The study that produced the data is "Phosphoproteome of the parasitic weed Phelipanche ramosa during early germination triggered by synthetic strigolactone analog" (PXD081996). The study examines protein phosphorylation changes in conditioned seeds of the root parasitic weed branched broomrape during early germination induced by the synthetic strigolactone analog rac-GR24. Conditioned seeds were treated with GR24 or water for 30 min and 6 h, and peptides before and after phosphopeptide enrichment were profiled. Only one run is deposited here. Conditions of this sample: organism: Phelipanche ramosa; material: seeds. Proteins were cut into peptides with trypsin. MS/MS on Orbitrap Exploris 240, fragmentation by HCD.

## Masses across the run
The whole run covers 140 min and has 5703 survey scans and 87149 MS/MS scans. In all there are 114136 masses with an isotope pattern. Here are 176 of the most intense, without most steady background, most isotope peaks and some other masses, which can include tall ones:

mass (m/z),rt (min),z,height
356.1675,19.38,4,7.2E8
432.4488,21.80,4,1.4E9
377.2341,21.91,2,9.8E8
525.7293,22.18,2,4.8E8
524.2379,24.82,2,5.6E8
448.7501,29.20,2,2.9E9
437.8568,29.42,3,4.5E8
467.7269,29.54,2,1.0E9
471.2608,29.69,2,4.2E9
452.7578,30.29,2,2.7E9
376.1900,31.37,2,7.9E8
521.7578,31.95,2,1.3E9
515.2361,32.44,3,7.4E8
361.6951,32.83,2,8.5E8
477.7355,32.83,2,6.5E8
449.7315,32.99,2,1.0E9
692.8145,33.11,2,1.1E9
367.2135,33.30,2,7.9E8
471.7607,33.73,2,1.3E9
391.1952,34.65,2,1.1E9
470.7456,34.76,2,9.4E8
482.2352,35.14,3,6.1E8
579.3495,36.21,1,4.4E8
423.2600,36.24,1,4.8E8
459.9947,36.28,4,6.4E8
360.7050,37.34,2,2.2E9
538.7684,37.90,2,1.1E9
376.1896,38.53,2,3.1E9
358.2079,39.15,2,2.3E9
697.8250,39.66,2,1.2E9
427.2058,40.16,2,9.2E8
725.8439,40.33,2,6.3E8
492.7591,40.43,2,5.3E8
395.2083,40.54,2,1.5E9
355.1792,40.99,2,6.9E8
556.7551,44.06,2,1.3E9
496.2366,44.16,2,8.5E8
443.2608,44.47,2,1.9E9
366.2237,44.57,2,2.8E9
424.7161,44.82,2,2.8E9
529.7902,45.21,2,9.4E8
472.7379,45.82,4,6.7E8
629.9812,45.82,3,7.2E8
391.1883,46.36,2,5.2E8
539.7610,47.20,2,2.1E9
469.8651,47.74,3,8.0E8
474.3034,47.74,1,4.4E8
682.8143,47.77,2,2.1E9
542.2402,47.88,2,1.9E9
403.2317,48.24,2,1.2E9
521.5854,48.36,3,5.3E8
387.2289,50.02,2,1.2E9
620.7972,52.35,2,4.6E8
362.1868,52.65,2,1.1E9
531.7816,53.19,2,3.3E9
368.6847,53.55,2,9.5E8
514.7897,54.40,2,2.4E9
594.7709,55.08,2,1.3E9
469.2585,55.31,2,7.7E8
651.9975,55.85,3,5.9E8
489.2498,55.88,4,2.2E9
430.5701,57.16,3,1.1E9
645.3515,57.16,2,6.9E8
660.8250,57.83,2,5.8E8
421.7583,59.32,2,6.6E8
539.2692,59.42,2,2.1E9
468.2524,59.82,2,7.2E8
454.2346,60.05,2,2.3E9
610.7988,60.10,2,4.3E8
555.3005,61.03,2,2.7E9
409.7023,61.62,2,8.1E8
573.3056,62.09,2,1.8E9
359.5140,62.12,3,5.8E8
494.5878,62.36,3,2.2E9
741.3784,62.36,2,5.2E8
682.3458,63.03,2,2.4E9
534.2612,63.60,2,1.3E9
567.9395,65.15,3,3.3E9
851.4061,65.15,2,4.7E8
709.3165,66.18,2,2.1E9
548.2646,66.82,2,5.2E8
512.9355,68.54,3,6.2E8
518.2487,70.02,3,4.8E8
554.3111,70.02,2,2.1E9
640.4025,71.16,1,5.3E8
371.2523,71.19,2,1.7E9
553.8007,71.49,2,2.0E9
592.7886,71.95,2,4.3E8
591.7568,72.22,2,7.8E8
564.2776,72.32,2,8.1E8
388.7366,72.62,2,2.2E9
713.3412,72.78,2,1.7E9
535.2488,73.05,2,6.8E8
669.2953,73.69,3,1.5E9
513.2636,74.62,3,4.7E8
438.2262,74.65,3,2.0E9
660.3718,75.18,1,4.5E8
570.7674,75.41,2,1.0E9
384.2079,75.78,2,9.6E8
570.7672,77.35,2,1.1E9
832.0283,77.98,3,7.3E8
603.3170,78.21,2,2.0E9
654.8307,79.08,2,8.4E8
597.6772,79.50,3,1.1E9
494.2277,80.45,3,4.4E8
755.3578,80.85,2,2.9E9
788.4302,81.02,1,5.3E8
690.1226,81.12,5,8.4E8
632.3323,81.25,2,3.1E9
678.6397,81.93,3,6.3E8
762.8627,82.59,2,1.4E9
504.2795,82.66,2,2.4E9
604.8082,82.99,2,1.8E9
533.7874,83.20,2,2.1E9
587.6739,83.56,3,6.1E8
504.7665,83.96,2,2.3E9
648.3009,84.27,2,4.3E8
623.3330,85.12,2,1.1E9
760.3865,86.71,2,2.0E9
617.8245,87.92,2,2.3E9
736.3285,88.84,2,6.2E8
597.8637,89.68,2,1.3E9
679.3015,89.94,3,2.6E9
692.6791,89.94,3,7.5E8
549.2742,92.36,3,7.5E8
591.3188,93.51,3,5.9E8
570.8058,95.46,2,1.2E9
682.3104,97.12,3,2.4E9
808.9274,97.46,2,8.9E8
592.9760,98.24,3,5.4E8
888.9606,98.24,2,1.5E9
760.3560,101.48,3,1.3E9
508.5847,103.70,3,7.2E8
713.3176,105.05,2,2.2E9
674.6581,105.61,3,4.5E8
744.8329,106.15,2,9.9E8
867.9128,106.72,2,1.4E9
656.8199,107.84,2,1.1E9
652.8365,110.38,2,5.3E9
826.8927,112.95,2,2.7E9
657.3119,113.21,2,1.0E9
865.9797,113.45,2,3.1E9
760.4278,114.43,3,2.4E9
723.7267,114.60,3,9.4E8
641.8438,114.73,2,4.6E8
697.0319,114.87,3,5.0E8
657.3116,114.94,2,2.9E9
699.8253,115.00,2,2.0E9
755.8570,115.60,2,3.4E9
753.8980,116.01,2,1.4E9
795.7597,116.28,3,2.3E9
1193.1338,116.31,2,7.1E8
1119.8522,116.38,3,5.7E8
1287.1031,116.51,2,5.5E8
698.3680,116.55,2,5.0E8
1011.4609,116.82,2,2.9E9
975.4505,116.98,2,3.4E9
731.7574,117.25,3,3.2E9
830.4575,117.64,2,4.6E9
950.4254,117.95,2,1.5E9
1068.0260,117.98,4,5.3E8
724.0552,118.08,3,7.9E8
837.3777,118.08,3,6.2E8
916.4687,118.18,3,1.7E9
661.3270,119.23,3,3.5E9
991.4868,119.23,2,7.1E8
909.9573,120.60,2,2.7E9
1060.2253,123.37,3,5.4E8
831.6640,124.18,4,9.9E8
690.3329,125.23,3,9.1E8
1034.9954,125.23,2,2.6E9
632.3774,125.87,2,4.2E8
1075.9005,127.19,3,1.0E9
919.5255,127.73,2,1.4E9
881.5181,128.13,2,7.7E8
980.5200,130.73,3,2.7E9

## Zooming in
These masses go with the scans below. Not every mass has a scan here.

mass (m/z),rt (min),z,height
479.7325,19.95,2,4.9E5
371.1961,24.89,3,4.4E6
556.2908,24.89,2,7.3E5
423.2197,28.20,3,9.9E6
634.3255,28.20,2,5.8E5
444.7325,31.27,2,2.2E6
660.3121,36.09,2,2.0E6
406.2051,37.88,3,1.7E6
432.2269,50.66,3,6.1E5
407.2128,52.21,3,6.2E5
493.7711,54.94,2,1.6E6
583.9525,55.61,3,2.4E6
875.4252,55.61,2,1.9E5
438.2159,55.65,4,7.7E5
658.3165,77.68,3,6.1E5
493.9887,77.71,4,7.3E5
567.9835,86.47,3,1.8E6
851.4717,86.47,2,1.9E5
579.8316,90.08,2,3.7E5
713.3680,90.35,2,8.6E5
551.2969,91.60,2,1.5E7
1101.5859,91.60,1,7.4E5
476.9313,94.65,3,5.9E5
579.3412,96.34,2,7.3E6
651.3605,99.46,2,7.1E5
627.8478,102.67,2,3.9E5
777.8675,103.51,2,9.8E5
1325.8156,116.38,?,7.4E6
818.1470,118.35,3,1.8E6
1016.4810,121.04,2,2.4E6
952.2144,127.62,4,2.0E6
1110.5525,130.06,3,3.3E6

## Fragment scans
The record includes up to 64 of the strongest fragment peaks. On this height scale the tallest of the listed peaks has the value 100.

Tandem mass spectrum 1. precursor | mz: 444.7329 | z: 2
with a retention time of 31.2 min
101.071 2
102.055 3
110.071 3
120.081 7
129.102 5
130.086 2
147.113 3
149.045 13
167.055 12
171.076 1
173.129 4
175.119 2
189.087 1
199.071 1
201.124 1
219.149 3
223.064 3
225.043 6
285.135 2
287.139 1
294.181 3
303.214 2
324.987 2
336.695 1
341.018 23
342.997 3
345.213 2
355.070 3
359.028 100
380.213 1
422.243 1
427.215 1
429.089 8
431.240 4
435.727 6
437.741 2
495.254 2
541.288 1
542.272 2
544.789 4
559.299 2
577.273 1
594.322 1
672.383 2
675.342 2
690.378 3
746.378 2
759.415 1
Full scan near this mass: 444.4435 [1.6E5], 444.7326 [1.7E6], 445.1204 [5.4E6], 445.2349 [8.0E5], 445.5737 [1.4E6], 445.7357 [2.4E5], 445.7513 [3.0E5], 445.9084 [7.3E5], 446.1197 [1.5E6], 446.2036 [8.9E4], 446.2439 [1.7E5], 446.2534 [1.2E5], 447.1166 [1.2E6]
Interpretation: ESLQHFK, likely, 65%; alternatively ESIQHFK, unlikely, 30%
Peak assignments (first sequence): Imm-F (120.08), precursor-H2O^2 (435.73), y1-H2O (129.10), y3 (431.24), y1 (147.11), y2 (294.18), Imm-H (110.07), a1 (102.06), y4-NH3 (542.27), Imm-Q (101.07), y4 (559.30), y5 (672.38), y1-NH3 (130.09), b2-H2O (199.07), a2 (189.09), b5-H2O (577.27), y6^2 (380.21), y6 (759.42), y4-H2O (541.29), y5^2 (336.70)

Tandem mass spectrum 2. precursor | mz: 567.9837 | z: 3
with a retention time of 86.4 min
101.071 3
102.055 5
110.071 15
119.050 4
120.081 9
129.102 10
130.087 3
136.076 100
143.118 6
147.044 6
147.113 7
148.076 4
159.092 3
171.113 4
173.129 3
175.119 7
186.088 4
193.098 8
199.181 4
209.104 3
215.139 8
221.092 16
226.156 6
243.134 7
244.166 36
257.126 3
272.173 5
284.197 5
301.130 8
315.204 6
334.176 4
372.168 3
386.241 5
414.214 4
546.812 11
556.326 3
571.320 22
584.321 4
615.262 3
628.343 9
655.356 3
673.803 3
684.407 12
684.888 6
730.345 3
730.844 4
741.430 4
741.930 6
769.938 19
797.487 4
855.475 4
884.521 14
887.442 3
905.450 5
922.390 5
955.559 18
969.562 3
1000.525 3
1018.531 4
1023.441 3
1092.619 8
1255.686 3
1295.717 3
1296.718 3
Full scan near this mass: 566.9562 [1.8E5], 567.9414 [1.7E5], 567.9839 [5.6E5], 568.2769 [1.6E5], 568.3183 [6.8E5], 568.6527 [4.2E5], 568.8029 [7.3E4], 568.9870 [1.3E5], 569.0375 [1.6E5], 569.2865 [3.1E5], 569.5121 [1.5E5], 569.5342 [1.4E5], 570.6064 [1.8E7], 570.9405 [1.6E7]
Interpretation: YGLIYHASLIGQAAPK, confident, 99%
Peak assignments: Imm-Y (136.08), y2 (244.17), y6 (571.32), y15^2 (769.94), y10 (955.56), b2 (221.09), Imm-H (110.07), y9 (884.52), y7 (684.41), y11^2 (546.81), y1-H2O (129.10), y12^2 (628.34), y11 (1092.62), internal-YH (301.13), a2 (193.10), y1 (147.11), y13^2 (684.89), internal-GL-CO (143.12), y14^2 isotope (741.93), y3 (315.20), y2-H2O (226.16), y4 (386.24), b8 (905.45), internal-GLI (284.20), b3 (334.18), y14^2 (741.43), internal-GL (171.11), y8 (797.49), internal-IYH (414.21), b9 (1018.53), internal-GQ (186.09), b9-H2O (1000.53), Imm-Q (101.07), y12 (1255.69), y1-NH3 (130.09), b8-H2O (887.44), internal-HA (209.10), internal-GQA (257.13), internal-YHA (372.17)

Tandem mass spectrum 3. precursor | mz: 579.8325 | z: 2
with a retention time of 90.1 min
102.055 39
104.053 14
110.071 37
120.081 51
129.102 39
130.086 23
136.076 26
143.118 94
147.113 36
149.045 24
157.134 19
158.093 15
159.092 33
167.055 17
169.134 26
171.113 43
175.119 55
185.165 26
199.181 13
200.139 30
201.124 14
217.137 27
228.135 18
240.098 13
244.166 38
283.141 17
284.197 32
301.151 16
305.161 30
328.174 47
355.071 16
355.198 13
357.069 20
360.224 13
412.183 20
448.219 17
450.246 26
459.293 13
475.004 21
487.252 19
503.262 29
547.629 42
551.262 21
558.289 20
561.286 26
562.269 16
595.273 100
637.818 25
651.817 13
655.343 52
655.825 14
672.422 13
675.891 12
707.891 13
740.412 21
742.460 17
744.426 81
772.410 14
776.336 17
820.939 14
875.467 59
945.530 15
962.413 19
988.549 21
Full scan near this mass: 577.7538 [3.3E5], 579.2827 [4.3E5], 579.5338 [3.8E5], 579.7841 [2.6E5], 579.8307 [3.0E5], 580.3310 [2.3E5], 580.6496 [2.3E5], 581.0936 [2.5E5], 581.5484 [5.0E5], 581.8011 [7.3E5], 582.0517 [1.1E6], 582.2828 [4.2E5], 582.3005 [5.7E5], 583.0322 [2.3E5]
Interpretation: GILMN[Deamidated]AVVAAAK, probable, 95%
Peak assignments: a2 (143.12), y8 (744.43), y9 (875.47), b2 (171.11), y1-H2O (129.10), y1 (147.11), b3 (284.20), y2-H2O (200.14), y1-NH3 (130.09), y10 (988.55), Imm-M (104.05), y2-NH3 (201.12), y4 (360.22), y5 (459.29)

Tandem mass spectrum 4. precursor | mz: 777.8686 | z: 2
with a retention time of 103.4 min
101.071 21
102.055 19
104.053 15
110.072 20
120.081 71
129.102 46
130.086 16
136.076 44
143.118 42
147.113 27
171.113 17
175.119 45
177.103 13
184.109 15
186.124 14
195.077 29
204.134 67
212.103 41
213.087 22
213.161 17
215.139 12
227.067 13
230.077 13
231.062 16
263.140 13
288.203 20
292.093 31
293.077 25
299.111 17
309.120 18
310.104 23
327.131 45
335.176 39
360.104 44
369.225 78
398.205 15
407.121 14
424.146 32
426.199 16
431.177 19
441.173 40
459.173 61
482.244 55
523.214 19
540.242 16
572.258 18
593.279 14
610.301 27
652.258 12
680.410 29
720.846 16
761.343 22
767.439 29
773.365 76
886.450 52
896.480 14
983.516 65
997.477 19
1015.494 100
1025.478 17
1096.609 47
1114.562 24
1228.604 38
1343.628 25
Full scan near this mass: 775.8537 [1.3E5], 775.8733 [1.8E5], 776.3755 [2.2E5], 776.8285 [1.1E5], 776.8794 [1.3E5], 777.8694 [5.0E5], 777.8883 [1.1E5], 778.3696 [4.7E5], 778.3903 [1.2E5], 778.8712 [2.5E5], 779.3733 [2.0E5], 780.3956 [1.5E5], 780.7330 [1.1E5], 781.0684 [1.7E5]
Interpretation: NPDNVELYQFMGK, confident, 99%
Peak assignments: y8 (1015.49), y6 (773.37), Imm-F (120.08), y2 (204.13), y4 (482.24), y7 (886.45), y1-H2O (129.10), b3 (327.13), Imm-Y (136.08), b2 (212.10), b4 (441.17), y3 (335.18), y10 (1228.60), b4-NH3 (424.15), b2-NH3 (195.08), y5 (610.30), y1 (147.11), y11 (1343.63), y9 (1114.56), b3-NH3 (310.10), internal-PD (213.09), Imm-Q (101.07), y8-H2O (997.48), Imm-E (102.06), b5-NH3 (523.21), b3-H2O (309.12), internal-PDNV (426.20), y12^2 (720.85), b5 (540.24), y1-NH3 (130.09), a2 (184.11), Imm-M (104.05), y2-H2O (186.12), y5-NH3 (593.28), internal-DN (230.08), b6-NH3 (652.26)

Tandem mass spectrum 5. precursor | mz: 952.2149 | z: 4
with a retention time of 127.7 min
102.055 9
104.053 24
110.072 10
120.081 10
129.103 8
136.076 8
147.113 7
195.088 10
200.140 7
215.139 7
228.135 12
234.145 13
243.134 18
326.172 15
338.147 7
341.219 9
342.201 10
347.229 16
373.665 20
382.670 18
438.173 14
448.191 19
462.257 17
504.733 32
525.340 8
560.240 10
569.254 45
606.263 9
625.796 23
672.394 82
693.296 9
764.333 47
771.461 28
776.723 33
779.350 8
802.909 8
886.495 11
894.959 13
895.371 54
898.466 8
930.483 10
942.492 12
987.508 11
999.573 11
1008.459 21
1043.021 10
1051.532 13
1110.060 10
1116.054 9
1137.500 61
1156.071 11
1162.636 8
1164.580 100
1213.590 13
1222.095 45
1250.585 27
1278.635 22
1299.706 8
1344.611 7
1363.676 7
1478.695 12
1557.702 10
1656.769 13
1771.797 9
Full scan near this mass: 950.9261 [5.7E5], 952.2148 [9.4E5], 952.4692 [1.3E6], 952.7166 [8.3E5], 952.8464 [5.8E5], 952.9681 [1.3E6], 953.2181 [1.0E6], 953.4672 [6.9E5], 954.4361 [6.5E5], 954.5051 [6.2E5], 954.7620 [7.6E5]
Interpretation: GHAGDPASAMLELLDPEQNANFLDHYLDVPIDLSK, confident, 99%
Peak assignments: y20^2 (1164.58), y6 (672.39), b12 (1137.50), b10 (895.37), b9 (764.33), b12^2 (569.25), y21^2 (1222.10), y20^3 (776.72), b11^2 (504.73), y7 (771.46), b13 (1250.59), Imm-M (104.05), b13^2 (625.80), y22^2 (1278.64), b11 (1008.46), b9-H2O^2 (373.67), b10^2 (448.19), internal-LE (243.13), b9^2 (382.67), y4 (462.26), y3 (347.23), internal-LDP (326.17), b5 (438.17), y18^2 (1051.53), y15^2 (894.96), y2 (234.15), y21-NH3^2 (1213.59), b15 (1478.70), y17^2 (987.51), y8 (886.50), y9 (999.57), y20-NH3^2 (1156.07), y18-NH3^2 (1043.02), y16^2 (930.48), Imm-F (120.08), internal-LLD (342.20), Imm-H (110.07), b2 (195.09), b8 (693.30), y19^2 (1116.05), Imm-E (102.06), b7 (606.26), y11 (1299.71), y10 (1162.64), Imm-Y (136.08), y1-H2O (129.10), b8-H2O^2 (338.15), b14 (1363.68), internal-LE-CO (215.14), y1 (147.11)

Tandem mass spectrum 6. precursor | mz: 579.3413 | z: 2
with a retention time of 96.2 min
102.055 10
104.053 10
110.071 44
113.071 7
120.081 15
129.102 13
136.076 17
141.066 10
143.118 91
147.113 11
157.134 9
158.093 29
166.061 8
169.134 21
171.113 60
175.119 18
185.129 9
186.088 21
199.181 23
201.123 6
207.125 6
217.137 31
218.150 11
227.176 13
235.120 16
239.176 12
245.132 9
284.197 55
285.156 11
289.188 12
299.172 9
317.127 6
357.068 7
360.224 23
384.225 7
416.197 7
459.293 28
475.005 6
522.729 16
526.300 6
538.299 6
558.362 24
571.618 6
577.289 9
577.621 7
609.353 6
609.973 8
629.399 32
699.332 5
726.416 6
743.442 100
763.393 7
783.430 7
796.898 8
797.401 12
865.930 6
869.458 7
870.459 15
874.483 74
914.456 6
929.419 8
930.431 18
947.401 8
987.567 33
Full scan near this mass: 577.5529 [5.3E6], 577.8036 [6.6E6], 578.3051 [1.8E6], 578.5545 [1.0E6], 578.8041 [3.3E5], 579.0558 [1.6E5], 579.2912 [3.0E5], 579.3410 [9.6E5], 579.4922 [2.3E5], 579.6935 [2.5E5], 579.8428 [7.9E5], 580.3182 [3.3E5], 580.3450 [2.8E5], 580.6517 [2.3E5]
Compared with scan 3, the neutral mass is about 0.98 Da lighter. The peaks in common include scan 3's b2, b3, y1, y4 and y5. Shifted by that mass: scan 3's y8 to 743.44, y9 to 874.48, y10 to 987.57.
Interpretation: GILMNAVVAAAK, confident, 99%
Peak assignments: y8 (743.44), a2 (143.12), y9 (874.48), b2 (171.11), b3 (284.20), y10 (987.57), y7 (629.40), internal-LM-CO (217.14), internal-NA-CO (158.09), y5 (459.29), y6 (558.36), y4 (360.22), internal-IL-CO (199.18), internal-NA (186.09), internal-IL (227.18), y1-H2O (129.10), y3 (289.19), y1 (147.11), internal-NAV (285.16), y2 (218.15), Imm-M (104.05), internal-LM (245.13), internal-MNAV (416.20), internal-NAVV (384.23), internal-MNA (317.13), y8-NH3 (726.42), y2-NH3 (201.12)

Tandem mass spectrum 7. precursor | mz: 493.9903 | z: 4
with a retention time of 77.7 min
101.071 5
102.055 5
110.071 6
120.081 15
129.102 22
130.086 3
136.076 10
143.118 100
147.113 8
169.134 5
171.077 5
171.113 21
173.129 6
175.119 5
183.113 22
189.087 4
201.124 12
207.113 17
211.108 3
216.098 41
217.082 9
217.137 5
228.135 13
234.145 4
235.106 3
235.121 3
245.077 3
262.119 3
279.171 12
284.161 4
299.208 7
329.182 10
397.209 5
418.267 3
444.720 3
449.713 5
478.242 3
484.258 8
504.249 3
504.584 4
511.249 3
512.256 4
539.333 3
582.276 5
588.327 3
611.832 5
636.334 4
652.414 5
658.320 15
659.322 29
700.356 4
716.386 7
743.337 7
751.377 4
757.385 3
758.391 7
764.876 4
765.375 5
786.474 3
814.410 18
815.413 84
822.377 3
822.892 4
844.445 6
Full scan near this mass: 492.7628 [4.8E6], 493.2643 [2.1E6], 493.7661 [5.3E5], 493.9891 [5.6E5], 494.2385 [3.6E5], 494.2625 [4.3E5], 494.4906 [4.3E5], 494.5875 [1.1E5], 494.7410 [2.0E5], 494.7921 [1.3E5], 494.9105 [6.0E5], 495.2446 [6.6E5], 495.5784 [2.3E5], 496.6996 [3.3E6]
Interpretation: EVTDEEYNKFYHSLAK, probable, 90%
Peak assignments: y1-H2O (129.10), Imm-F (120.08), a2 (201.12), Imm-Y (136.08), y1 (147.11), Imm-H (110.07), a1 (102.06), y12^2 isotope (765.38), y14^3 (582.28), y12^2 (764.88), y11^2 (700.36), y1-NH3 (130.09), b2-H2O (211.11), y4 (418.27)

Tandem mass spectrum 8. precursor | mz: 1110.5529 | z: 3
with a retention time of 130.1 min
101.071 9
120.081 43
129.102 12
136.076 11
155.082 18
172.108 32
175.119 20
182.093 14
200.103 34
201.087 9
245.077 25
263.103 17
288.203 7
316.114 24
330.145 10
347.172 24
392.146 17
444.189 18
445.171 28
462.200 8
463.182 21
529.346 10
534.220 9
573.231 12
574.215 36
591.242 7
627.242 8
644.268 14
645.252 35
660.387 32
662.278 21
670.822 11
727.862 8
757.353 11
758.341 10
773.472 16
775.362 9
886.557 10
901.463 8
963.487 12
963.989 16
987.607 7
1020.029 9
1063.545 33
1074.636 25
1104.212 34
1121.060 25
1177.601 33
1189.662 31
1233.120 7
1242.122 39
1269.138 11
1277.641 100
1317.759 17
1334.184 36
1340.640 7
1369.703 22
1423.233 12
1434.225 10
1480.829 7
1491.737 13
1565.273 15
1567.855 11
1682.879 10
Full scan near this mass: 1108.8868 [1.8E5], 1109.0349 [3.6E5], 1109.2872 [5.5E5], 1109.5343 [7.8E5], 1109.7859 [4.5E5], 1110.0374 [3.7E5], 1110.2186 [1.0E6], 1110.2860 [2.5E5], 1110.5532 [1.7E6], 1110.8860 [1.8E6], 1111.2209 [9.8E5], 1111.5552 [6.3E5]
Interpretation: QAFDEAIAELDTLSEESYKDSTLIMQLLR, confident, 99%
Peak assignments: Imm-F (120.08), b5-NH3 (574.22), b6-NH3 (645.25), b2 (200.10), y5 (660.39), a2 (172.11), y10 (1189.66), b4-NH3 (445.17), internal-DE (245.08), y9 (1074.64), internal-DEA (316.11), b3 (347.17), b6 (662.28), internal-AFDE (463.18), y1 (175.12), b4-H2O (444.19), y11 (1317.76), internal-FDE (392.15), internal-FD (263.10), y6 (773.47), b6-H2O (644.27), b2-H2O (182.09), b5-H2O (573.23), y13 (1567.86), b7-H2O (757.35), y22-H2O^2 (1269.14), Imm-Y (136.08), b7-NH3 (758.34), y4 (529.35), b3-NH3 (330.15), y7 (886.56), a1 (101.07), internal-EA (201.09), b7 (775.36), b4 (462.20), y2 (288.20), y12 (1480.83), b5 (591.24), y8 (987.61)

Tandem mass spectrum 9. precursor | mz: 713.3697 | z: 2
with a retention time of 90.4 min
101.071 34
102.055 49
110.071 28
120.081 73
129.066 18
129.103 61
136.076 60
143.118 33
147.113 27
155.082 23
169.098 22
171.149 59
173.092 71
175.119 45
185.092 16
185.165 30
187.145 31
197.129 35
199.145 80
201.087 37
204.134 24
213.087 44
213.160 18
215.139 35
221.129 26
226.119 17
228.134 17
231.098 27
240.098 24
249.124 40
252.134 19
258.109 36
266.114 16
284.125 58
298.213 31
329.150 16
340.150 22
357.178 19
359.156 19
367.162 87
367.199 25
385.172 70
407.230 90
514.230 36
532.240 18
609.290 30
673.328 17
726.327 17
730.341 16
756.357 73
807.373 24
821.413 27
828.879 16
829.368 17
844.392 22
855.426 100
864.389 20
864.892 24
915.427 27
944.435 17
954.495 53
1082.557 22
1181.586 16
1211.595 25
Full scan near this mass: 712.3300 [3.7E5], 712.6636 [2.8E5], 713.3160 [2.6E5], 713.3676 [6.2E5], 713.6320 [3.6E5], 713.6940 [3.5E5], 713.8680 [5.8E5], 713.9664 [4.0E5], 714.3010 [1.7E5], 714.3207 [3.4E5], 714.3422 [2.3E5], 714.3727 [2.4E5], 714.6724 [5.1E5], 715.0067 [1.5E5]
Interpretation: LTEQVVFSDPYK, confident, 99%
Peak assignments: y7 (855.43), y3 (407.23), Imm-F (120.08), y6 (756.36), y1-H2O (129.10), Imm-Y (136.08), y8 (954.50), Imm-E (102.06), b2 (215.14), b2-H2O (197.13), Imm-Q (101.07), a2 (187.15), y5 (609.29), y1 (147.11), y10 (1211.60), y9 (1082.56), internal-TEQ (359.16), internal-EQV (357.18)

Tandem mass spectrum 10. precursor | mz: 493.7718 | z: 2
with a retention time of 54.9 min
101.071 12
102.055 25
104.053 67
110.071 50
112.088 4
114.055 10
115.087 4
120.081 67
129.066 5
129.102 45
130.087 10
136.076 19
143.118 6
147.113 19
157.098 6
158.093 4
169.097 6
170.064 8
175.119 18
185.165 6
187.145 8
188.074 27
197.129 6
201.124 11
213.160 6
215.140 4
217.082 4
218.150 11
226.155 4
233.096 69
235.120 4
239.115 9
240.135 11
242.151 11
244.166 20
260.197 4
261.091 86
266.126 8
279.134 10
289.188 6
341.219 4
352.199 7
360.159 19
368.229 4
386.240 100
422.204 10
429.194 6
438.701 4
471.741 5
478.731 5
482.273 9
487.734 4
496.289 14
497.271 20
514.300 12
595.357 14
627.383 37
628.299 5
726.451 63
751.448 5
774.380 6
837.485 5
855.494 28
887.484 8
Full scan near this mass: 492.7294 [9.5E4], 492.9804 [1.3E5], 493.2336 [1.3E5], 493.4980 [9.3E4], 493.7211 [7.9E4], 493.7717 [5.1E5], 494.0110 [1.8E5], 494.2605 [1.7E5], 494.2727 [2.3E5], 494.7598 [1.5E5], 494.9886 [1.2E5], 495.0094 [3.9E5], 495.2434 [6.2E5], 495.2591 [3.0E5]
Interpretation: MEVLQPAAK, confident, 99%
Peak assignments: y4 (386.24), b2 (261.09), a2 (233.10), Imm-M (104.05), y7 (726.45), y1-H2O (129.10), y6 (627.38), y8 (855.49), Imm-E (102.06), y5-NH3 (497.27), y1 (147.11), b3 (360.16), Imm-Q (101.07), y5 (514.30), y2-NH3 (201.12), internal-PAA (240.14), internal-LQ (242.15), y2 (218.15), y1-NH3 (130.09), internal-PA (169.10), y3 (289.19), internal-VL (213.16), internal-VL-CO (185.17), y8-H2O (837.49), internal-VLQ (341.22), y4-H2O (368.23)

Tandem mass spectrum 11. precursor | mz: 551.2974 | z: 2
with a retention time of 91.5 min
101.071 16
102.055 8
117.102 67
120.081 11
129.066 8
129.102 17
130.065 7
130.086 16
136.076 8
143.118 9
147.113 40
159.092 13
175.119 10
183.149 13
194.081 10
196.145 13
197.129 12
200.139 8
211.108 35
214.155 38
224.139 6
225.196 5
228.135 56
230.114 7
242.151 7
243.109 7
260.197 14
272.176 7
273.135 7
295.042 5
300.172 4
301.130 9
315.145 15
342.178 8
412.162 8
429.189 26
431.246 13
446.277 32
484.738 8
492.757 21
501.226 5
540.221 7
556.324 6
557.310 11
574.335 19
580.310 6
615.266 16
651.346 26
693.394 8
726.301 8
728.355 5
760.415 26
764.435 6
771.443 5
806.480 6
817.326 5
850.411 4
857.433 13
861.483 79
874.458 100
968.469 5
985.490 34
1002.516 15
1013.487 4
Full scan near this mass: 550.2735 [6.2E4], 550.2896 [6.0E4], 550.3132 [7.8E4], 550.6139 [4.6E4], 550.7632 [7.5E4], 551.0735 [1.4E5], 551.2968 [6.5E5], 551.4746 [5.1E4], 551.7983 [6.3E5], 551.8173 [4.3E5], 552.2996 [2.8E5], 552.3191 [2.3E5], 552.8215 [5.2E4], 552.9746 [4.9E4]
Interpretation: VQNWQWLK, confident, 99%
Peak assignments: y6 (874.46), b2 (228.14), y1 (147.11), b2-NH3 (211.11), y7-NH3 (985.49), y3 (446.28), y5 (760.42), internal-QNW (429.19), y4 (574.34), y1-H2O (129.10), internal-NWQW (615.27), y1-NH3 (130.09), Imm-Q (101.07), y7 (1002.52), internal-WQ (315.15), y2 (260.20), Imm-W (159.09), y6-NH3 (857.43), y4-NH3 (557.31), internal-NW (301.13), a2 (200.14), b3 (342.18), internal-NW-CO (273.14), internal-QN (243.11), internal-WL-CO (272.18), y4-H2O (556.32), internal-WQW (501.23), internal-WL (300.17)

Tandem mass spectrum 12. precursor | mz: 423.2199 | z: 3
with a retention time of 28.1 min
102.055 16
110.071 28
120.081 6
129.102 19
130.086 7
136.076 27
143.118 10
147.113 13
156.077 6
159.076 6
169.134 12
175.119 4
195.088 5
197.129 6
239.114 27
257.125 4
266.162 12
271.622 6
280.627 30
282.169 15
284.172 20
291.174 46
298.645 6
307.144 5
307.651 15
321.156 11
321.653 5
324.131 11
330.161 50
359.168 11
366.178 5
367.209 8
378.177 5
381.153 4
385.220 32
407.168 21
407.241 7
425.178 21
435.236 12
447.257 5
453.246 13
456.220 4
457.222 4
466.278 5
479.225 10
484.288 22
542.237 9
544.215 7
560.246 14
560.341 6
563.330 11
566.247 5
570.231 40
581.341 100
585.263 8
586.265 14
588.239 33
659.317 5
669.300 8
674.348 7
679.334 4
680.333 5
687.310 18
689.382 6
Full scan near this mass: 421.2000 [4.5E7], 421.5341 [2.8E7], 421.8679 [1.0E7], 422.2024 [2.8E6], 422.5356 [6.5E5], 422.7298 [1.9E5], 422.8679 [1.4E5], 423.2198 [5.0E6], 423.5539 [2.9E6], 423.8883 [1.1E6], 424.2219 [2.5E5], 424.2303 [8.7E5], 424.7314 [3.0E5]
Interpretation: GEHTYVPVTHK, confident, 99%
Peak assignments: y5 (581.34), y5^2 (291.17), b5-H2O (570.23), b5 (588.24), y3 (385.22), Imm-H (110.07), Imm-Y (136.08), internal-HT (239.11), y4 (484.29), b4-H2O (407.17), b4 (425.18), y2 (284.17), y1-H2O (129.10), b6 (687.31), Imm-E (102.06), y5-H2O^2 (282.17), a5 (560.25), y1 (147.11), internal-VP-CO (169.13), internal-PVTH (435.24), y2-H2O (266.16), y5-H2O (563.33), b3 (324.13), y3-H2O (367.21), b6-H2O (669.30), y1-NH3 (130.09), a2 (159.08), internal-VP (197.13), a6 (659.32), y4-H2O (466.28)

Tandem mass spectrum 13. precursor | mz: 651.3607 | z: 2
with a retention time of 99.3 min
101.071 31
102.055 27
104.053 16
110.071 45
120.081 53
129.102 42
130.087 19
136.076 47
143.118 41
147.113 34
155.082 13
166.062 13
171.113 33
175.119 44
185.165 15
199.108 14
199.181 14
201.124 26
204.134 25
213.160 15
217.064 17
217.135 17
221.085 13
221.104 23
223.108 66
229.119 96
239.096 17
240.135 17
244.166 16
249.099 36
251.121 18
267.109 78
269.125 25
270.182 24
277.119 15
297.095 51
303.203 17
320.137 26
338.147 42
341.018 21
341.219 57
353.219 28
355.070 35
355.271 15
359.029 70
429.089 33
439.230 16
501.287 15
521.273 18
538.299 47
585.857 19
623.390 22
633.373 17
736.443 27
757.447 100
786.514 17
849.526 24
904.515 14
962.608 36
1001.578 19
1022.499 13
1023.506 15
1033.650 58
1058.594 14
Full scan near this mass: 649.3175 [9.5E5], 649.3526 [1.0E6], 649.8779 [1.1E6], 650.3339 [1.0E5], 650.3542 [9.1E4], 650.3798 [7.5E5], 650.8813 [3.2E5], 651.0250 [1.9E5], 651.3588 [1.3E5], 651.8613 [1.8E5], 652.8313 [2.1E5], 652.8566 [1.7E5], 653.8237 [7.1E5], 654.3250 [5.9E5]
Interpretation: VGSGPFPTELLGK, confident, 99%
Peak assignments: y7 (757.45), Imm-F (120.08), a2 (129.10), y1 (147.11), Imm-E (102.06), y2 (204.13), y1-NH3 (130.09), y9^2 (501.29), y10 (1058.59), y8 (904.52)

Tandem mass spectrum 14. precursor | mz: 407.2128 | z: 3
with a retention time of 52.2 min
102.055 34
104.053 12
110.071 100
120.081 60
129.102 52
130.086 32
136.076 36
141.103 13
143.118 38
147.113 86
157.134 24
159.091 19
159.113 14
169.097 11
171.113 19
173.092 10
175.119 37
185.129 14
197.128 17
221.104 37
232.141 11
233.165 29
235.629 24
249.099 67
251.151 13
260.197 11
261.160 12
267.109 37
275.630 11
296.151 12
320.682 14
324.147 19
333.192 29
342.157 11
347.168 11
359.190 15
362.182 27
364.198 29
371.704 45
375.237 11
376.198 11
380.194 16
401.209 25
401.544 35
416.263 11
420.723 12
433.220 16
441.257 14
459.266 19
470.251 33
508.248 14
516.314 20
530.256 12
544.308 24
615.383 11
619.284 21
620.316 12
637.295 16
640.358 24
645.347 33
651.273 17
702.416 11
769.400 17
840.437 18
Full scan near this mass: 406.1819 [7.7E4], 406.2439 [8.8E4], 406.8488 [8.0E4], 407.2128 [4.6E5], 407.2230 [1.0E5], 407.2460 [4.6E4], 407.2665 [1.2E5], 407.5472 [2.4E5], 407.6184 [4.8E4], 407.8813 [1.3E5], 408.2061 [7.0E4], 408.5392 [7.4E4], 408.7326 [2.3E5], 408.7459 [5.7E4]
Interpretation: EHLAEGIHWK, confident, 99%
Peak assignments: Imm-H (110.07), y1 (147.11), b2-H2O (249.10), y1-H2O (129.10), internal-GI-CO (143.12), b2 (267.11), precursor-H2O^3 isotope (401.54), a1 (102.06), y3 (470.25), y1-NH3 (130.09), y2 (333.19), y9^3 (364.20), b3-H2O (362.18), precursor-H2O^3 (401.21), y5 (640.36), y3^2 (235.63), internal-LA-CO (157.13), b6-H2O (619.28), Imm-W (159.09), internal-GI (171.11), internal-HW (324.15), y7 (840.44), y6 (769.40), b4-H2O (433.22), b6 (637.30), b3 (380.19), y5^2 (320.68), internal-LA (185.13), internal-HL (251.15), y7^2 (420.72), internal-HW-CO (296.15), y6-H2O^2 (376.20)

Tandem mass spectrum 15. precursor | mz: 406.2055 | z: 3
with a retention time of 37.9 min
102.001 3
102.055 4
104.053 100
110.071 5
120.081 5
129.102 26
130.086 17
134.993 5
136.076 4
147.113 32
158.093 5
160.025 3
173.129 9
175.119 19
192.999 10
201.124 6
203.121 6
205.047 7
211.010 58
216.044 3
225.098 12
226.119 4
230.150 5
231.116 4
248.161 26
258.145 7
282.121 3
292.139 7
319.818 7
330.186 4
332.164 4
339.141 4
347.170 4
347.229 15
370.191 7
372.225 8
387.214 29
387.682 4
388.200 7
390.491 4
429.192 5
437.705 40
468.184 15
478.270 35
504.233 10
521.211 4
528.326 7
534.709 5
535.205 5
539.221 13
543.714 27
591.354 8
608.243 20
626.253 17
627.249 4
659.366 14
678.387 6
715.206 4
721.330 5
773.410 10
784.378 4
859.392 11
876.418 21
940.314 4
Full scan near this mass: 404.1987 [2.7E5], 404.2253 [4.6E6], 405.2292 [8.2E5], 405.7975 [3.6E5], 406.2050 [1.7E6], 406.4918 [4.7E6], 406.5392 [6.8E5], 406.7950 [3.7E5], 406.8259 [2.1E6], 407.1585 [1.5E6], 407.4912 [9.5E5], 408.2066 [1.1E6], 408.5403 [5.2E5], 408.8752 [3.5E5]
Interpretation: SHGGEASIMVTK, possible, 50%; alternatively SHGGEASLMVTK, possible, 50%
Peak assignments (first sequence): Imm-M (104.05), y4 (478.27), y1 (147.11), y1-H2O (129.10), y2 (248.16), b7-H2O (608.24), b7 (626.25), y1-NH3 (130.09), y3 (347.23), b5 (468.18), b6 (539.22), b2 (225.10), internal-SI-CO (173.13), y5 (591.35), internal-MV-CO (203.12), internal-SI (201.12), y6 (678.39), b8-H2O (721.33), Imm-H (110.07), y2-H2O (230.15), internal-MV (231.12), Imm-E (102.06), internal-SIM (332.16), b6-H2O (521.21), b4 (339.14), b3 (282.12)

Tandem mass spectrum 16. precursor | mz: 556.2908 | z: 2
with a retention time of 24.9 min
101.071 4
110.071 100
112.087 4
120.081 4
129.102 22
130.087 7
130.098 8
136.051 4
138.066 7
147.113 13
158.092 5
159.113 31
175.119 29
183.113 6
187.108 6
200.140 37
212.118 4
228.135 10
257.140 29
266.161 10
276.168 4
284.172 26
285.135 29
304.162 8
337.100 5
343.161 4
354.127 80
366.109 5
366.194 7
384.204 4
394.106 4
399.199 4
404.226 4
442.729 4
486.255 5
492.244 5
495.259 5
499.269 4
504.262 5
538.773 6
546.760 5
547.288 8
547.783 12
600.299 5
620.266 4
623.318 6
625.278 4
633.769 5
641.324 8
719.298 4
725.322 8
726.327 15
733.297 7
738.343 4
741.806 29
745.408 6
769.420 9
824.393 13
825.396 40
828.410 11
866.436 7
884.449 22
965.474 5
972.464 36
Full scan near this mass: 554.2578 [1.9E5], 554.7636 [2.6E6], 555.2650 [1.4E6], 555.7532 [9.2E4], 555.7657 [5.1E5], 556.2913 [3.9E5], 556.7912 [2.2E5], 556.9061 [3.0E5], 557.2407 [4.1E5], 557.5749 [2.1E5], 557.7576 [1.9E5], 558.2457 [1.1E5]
Interpretation: NLDK[Acetyl]SIDHK, probable, 95%
Peak assignments: Imm-H (110.07), a2 (200.14), b4^2 (257.14), y2 (284.17), y7 (884.45), y1-H2O (129.10), y1 (147.11), precursor-NH3^2 (547.78), b7 (828.41), b2 (228.14), y2-H2O (266.16), y6 (769.42), precursor-H2O^2 (547.29), y7-H2O (866.44), y1-NH3 (130.09), internal-LDK[Acetyl]S (486.26), b8 (965.47), b4-H2O (495.26), b5 (600.30), b3 (343.16), y8^2 (499.27), y7^2 (442.73), y3 (399.20)

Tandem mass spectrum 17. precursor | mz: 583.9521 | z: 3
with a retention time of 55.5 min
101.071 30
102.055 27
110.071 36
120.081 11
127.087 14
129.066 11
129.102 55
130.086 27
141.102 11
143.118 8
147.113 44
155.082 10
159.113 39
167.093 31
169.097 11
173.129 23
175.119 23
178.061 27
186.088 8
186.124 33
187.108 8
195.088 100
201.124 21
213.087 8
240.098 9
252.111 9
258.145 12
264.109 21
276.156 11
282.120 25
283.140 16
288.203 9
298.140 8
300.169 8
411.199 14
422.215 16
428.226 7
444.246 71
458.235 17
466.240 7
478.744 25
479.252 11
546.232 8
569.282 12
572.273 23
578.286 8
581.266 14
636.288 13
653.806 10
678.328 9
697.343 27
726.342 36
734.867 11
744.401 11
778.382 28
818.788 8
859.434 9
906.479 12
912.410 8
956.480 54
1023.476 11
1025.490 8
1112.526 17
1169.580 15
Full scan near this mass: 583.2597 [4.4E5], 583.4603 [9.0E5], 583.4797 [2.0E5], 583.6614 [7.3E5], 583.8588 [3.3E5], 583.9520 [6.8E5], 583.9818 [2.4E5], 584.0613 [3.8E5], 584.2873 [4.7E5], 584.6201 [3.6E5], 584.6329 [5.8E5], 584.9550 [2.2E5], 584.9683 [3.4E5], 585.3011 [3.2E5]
Interpretation: GHSLADPDELRDPAEK, confident, 99%
Peak assignments: b2 (195.09), y4 (444.25), y1-H2O (129.10), y1 (147.11), internal-PDELRD (726.34), Imm-H (110.07), a2 (167.09), y14^2 (778.38), y1-NH3 (130.09), Imm-E (102.06), b3 (282.12), internal-SL-CO (173.13), b3-H2O (264.11), internal-SL (201.12), y10 (1169.58), b6 (581.27), y2-H2O (258.15), y2 (276.16), internal-PA (169.10), y8^2 (479.25), internal-PA-CO (141.10), y13^2 (734.87), b12^2 (653.81), b7 (678.33), internal-PAE (298.14), internal-DP (213.09), b5 (466.24)

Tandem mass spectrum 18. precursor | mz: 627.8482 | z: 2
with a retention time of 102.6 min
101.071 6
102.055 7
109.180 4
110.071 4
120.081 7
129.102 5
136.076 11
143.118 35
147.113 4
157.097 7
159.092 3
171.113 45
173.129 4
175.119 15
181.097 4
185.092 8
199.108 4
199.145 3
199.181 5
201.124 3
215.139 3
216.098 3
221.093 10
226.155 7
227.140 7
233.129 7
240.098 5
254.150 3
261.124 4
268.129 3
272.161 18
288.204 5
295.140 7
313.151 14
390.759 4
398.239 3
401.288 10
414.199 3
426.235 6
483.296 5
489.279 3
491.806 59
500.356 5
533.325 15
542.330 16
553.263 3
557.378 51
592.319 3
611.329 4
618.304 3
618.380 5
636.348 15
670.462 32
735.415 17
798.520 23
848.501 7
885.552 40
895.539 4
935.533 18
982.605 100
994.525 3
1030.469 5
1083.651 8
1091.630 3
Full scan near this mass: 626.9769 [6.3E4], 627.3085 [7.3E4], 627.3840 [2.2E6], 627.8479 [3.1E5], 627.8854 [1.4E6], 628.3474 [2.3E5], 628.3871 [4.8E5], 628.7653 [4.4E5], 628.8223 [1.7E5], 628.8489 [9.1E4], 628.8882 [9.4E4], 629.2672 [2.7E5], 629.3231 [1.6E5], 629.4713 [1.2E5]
Interpretation: YGVSLVFTNVR, probable, 90%
Peak assignments: y8 (935.53), y6 (735.42), y1 (175.12), y5 (636.35), Imm-Y (136.08), b2 (221.09), Imm-F (120.08), y7 (848.50), y10 (1091.63), y4 (489.28)

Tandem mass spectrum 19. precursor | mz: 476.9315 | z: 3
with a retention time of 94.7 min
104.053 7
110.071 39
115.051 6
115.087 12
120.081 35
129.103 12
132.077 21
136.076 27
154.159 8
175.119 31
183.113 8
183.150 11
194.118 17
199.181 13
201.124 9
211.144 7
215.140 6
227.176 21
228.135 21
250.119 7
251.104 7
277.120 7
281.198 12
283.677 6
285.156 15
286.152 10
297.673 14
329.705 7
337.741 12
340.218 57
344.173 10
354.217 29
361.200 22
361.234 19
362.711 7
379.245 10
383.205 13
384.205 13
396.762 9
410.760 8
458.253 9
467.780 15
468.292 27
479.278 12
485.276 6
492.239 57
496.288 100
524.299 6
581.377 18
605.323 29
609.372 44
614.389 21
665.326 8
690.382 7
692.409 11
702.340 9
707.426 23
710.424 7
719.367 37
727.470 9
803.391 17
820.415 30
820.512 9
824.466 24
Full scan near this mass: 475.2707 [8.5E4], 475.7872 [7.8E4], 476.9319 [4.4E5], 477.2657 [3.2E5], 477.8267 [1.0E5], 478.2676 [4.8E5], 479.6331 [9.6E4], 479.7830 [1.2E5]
Interpretation: REPLITNIMWR, confident, 99%
Peak assignments: b4 (496.29), y3 (492.24), b5 (609.37), y5 (719.37), y1 (175.12), y6 (820.42), y4 (605.32), a4 (468.29), b7 (824.47), y2 (361.20), internal-NI (228.14), internal-LI (227.18), a5 (581.38), y6-NH3 (803.39), internal-LI-CO (199.18), b3 (383.21), b6-H2O (692.41), internal-PL-CO (183.15), b2 (286.15), y2-NH3 (344.17), y5-NH3 (702.34), y7-H2O^2 (458.25), b6 (710.42), Imm-M (104.05), internal-PL (211.14), internal-IT (215.14)

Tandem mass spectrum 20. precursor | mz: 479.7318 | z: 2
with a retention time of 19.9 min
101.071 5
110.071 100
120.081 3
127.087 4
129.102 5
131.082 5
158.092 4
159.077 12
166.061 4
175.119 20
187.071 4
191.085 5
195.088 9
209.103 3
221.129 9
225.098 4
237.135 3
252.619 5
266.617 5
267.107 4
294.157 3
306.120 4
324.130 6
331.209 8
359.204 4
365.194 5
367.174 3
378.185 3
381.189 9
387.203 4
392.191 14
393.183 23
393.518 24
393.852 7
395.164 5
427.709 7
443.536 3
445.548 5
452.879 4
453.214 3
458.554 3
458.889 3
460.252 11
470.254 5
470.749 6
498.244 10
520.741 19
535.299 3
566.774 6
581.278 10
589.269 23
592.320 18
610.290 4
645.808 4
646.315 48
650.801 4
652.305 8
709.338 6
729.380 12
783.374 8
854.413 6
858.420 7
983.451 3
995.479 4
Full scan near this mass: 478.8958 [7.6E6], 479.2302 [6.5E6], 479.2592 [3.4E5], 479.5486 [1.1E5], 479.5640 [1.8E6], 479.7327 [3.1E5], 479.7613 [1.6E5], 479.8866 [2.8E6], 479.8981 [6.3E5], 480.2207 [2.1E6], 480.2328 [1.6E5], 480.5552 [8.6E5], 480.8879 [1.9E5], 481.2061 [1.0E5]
Interpretation: TFQGHPDR selected as M+1, possible, 55%
Peak assignments: Imm-H (110.07), y1 (175.12), y5 (581.28), a2 (221.13), y6 (709.34), Imm-Q (101.07), y1-NH3 (158.09), y3 (387.20), Imm-F (120.08)

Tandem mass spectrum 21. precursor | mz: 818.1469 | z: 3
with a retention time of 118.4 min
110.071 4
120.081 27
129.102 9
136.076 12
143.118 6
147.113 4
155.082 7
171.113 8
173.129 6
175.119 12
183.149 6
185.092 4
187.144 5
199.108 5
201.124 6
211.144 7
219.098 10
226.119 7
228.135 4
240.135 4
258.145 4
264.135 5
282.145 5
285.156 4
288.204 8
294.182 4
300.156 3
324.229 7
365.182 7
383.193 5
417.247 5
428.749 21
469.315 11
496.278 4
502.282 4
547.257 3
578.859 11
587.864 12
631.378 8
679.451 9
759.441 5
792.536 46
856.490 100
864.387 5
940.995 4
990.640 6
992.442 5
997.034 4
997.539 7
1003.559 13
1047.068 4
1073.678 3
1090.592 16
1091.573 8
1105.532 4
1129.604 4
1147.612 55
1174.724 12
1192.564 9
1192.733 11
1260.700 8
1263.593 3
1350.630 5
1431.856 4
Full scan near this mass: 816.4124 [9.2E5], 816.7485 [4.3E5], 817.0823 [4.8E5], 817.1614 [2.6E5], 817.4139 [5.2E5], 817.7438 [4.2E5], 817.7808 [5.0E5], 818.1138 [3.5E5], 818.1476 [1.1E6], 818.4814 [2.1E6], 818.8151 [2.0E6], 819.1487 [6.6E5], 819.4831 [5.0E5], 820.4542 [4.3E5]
Interpretation: KLNLPILPTTTIGSFPQTVE[Methyl]LR, possible, 45%
Peak assignments: y7 (856.49), y10 (1147.61), b7 (792.54), Imm-F (120.08), y7^2 (428.75), y9 (1090.59), y8 (1003.56), b11-H2O^2 (587.86), b11-H2O (1174.72), y1 (175.12), b4 (469.32), b11 (1192.73), b6 (679.45), y2 (288.20), y5 (631.38), y11 (1260.70), internal-IG (171.11), internal-LP (211.14), internal-LPI (324.23), internal-PQ (226.12), internal-LP-CO (183.15), internal-TV (201.12), internal-TV-CO (173.13), internal-IG-CO (143.12), b9 (990.64), y6 (759.44), internal-PT (199.11), internal-PTT-H2O (282.15), internal-LN (228.14), y10-H2O (1129.60), b14-H2O (1431.86), y8^2 (502.28), internal-IGS (258.15), internal-IGS-H2O (240.14), internal-PTT (300.16), b10-H2O (1073.68)

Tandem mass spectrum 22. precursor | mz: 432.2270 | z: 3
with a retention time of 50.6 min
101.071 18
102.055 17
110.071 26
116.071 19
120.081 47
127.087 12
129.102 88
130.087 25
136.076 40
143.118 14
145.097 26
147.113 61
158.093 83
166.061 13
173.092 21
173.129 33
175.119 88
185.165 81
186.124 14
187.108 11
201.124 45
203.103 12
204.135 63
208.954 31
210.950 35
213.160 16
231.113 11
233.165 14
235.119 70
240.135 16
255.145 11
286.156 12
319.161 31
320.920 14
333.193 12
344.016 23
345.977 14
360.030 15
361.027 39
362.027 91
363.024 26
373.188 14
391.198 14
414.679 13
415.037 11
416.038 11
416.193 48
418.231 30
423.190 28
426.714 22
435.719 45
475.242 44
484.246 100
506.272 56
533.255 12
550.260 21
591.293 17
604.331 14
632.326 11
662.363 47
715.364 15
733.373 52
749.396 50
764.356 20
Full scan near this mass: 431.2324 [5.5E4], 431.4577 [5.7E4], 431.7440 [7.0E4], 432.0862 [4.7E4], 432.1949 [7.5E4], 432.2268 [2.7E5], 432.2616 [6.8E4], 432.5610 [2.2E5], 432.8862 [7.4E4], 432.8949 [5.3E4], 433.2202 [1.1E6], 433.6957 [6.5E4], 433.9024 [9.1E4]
Interpretation: VIDPHTVDVDGK, confident, 99%
Peak assignments: y9^2 (484.25), y1-H2O (129.10), a2 (185.17), y2 (204.14), y1 (147.11), y7 (733.37), y8^2 (435.72), y9-H2O^2 (475.24), y3 (319.16), y4 (418.23), Imm-H (110.07), y1-NH3 (130.09), y8-H2O^2 (426.71), internal-PHTVD (550.26), b2 (213.16), y7-H2O (715.36), y2-H2O (186.12), y5 (533.26), y2-NH3 (187.11), y6 (632.33)

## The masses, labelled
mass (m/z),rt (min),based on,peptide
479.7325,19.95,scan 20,TFQGHPDR selected as M+1 (uncertain)
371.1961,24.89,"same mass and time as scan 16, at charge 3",NLDK[Acetyl]SIDHK
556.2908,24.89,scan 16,NLDK[Acetyl]SIDHK
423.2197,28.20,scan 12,GEHTYVPVTHK
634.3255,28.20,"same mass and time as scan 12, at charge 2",GEHTYVPVTHK
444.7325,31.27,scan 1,ESLQHFK (I or L uncertain)
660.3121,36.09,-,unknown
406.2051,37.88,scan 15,SHGGEASIMVTK (I or L uncertain)
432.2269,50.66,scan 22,VIDPHTVDVDGK
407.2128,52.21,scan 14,EHLAEGIHWK
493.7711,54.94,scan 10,MEVLQPAAK
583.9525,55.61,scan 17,GHSLADPDELRDPAEK
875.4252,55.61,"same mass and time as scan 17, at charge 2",GHSLADPDELRDPAEK
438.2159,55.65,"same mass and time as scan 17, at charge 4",GHSLADPDELRDPAEK
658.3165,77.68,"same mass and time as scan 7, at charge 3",EVTDEEYNKFYHSLAK
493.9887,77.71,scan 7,EVTDEEYNKFYHSLAK
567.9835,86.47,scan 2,YGLIYHASLIGQAAPK
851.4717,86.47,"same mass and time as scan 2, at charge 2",YGLIYHASLIGQAAPK
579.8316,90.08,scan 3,GILMN[Deamidated]AVVAAAK
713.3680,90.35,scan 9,LTEQVVFSDPYK
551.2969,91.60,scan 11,VQNWQWLK
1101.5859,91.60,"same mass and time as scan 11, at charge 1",VQNWQWLK
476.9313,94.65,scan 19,REPLITNIMWR
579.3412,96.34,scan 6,GILMNAVVAAAK
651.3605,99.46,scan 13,VGSGPFPTELLGK
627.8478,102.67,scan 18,YGVSLVFTNVR
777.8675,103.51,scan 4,NPDNVELYQFMGK
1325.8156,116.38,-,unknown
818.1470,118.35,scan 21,KLNLPILPTTTIGSFPQTVE[Methyl]LR (only a guess)
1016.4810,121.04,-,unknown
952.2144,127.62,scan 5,GHAGDPASAMLELLDPEQNANFLDHYLDVPIDLSK
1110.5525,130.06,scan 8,QAFDEAIAELDTLSEESYKDSTLIMQLLR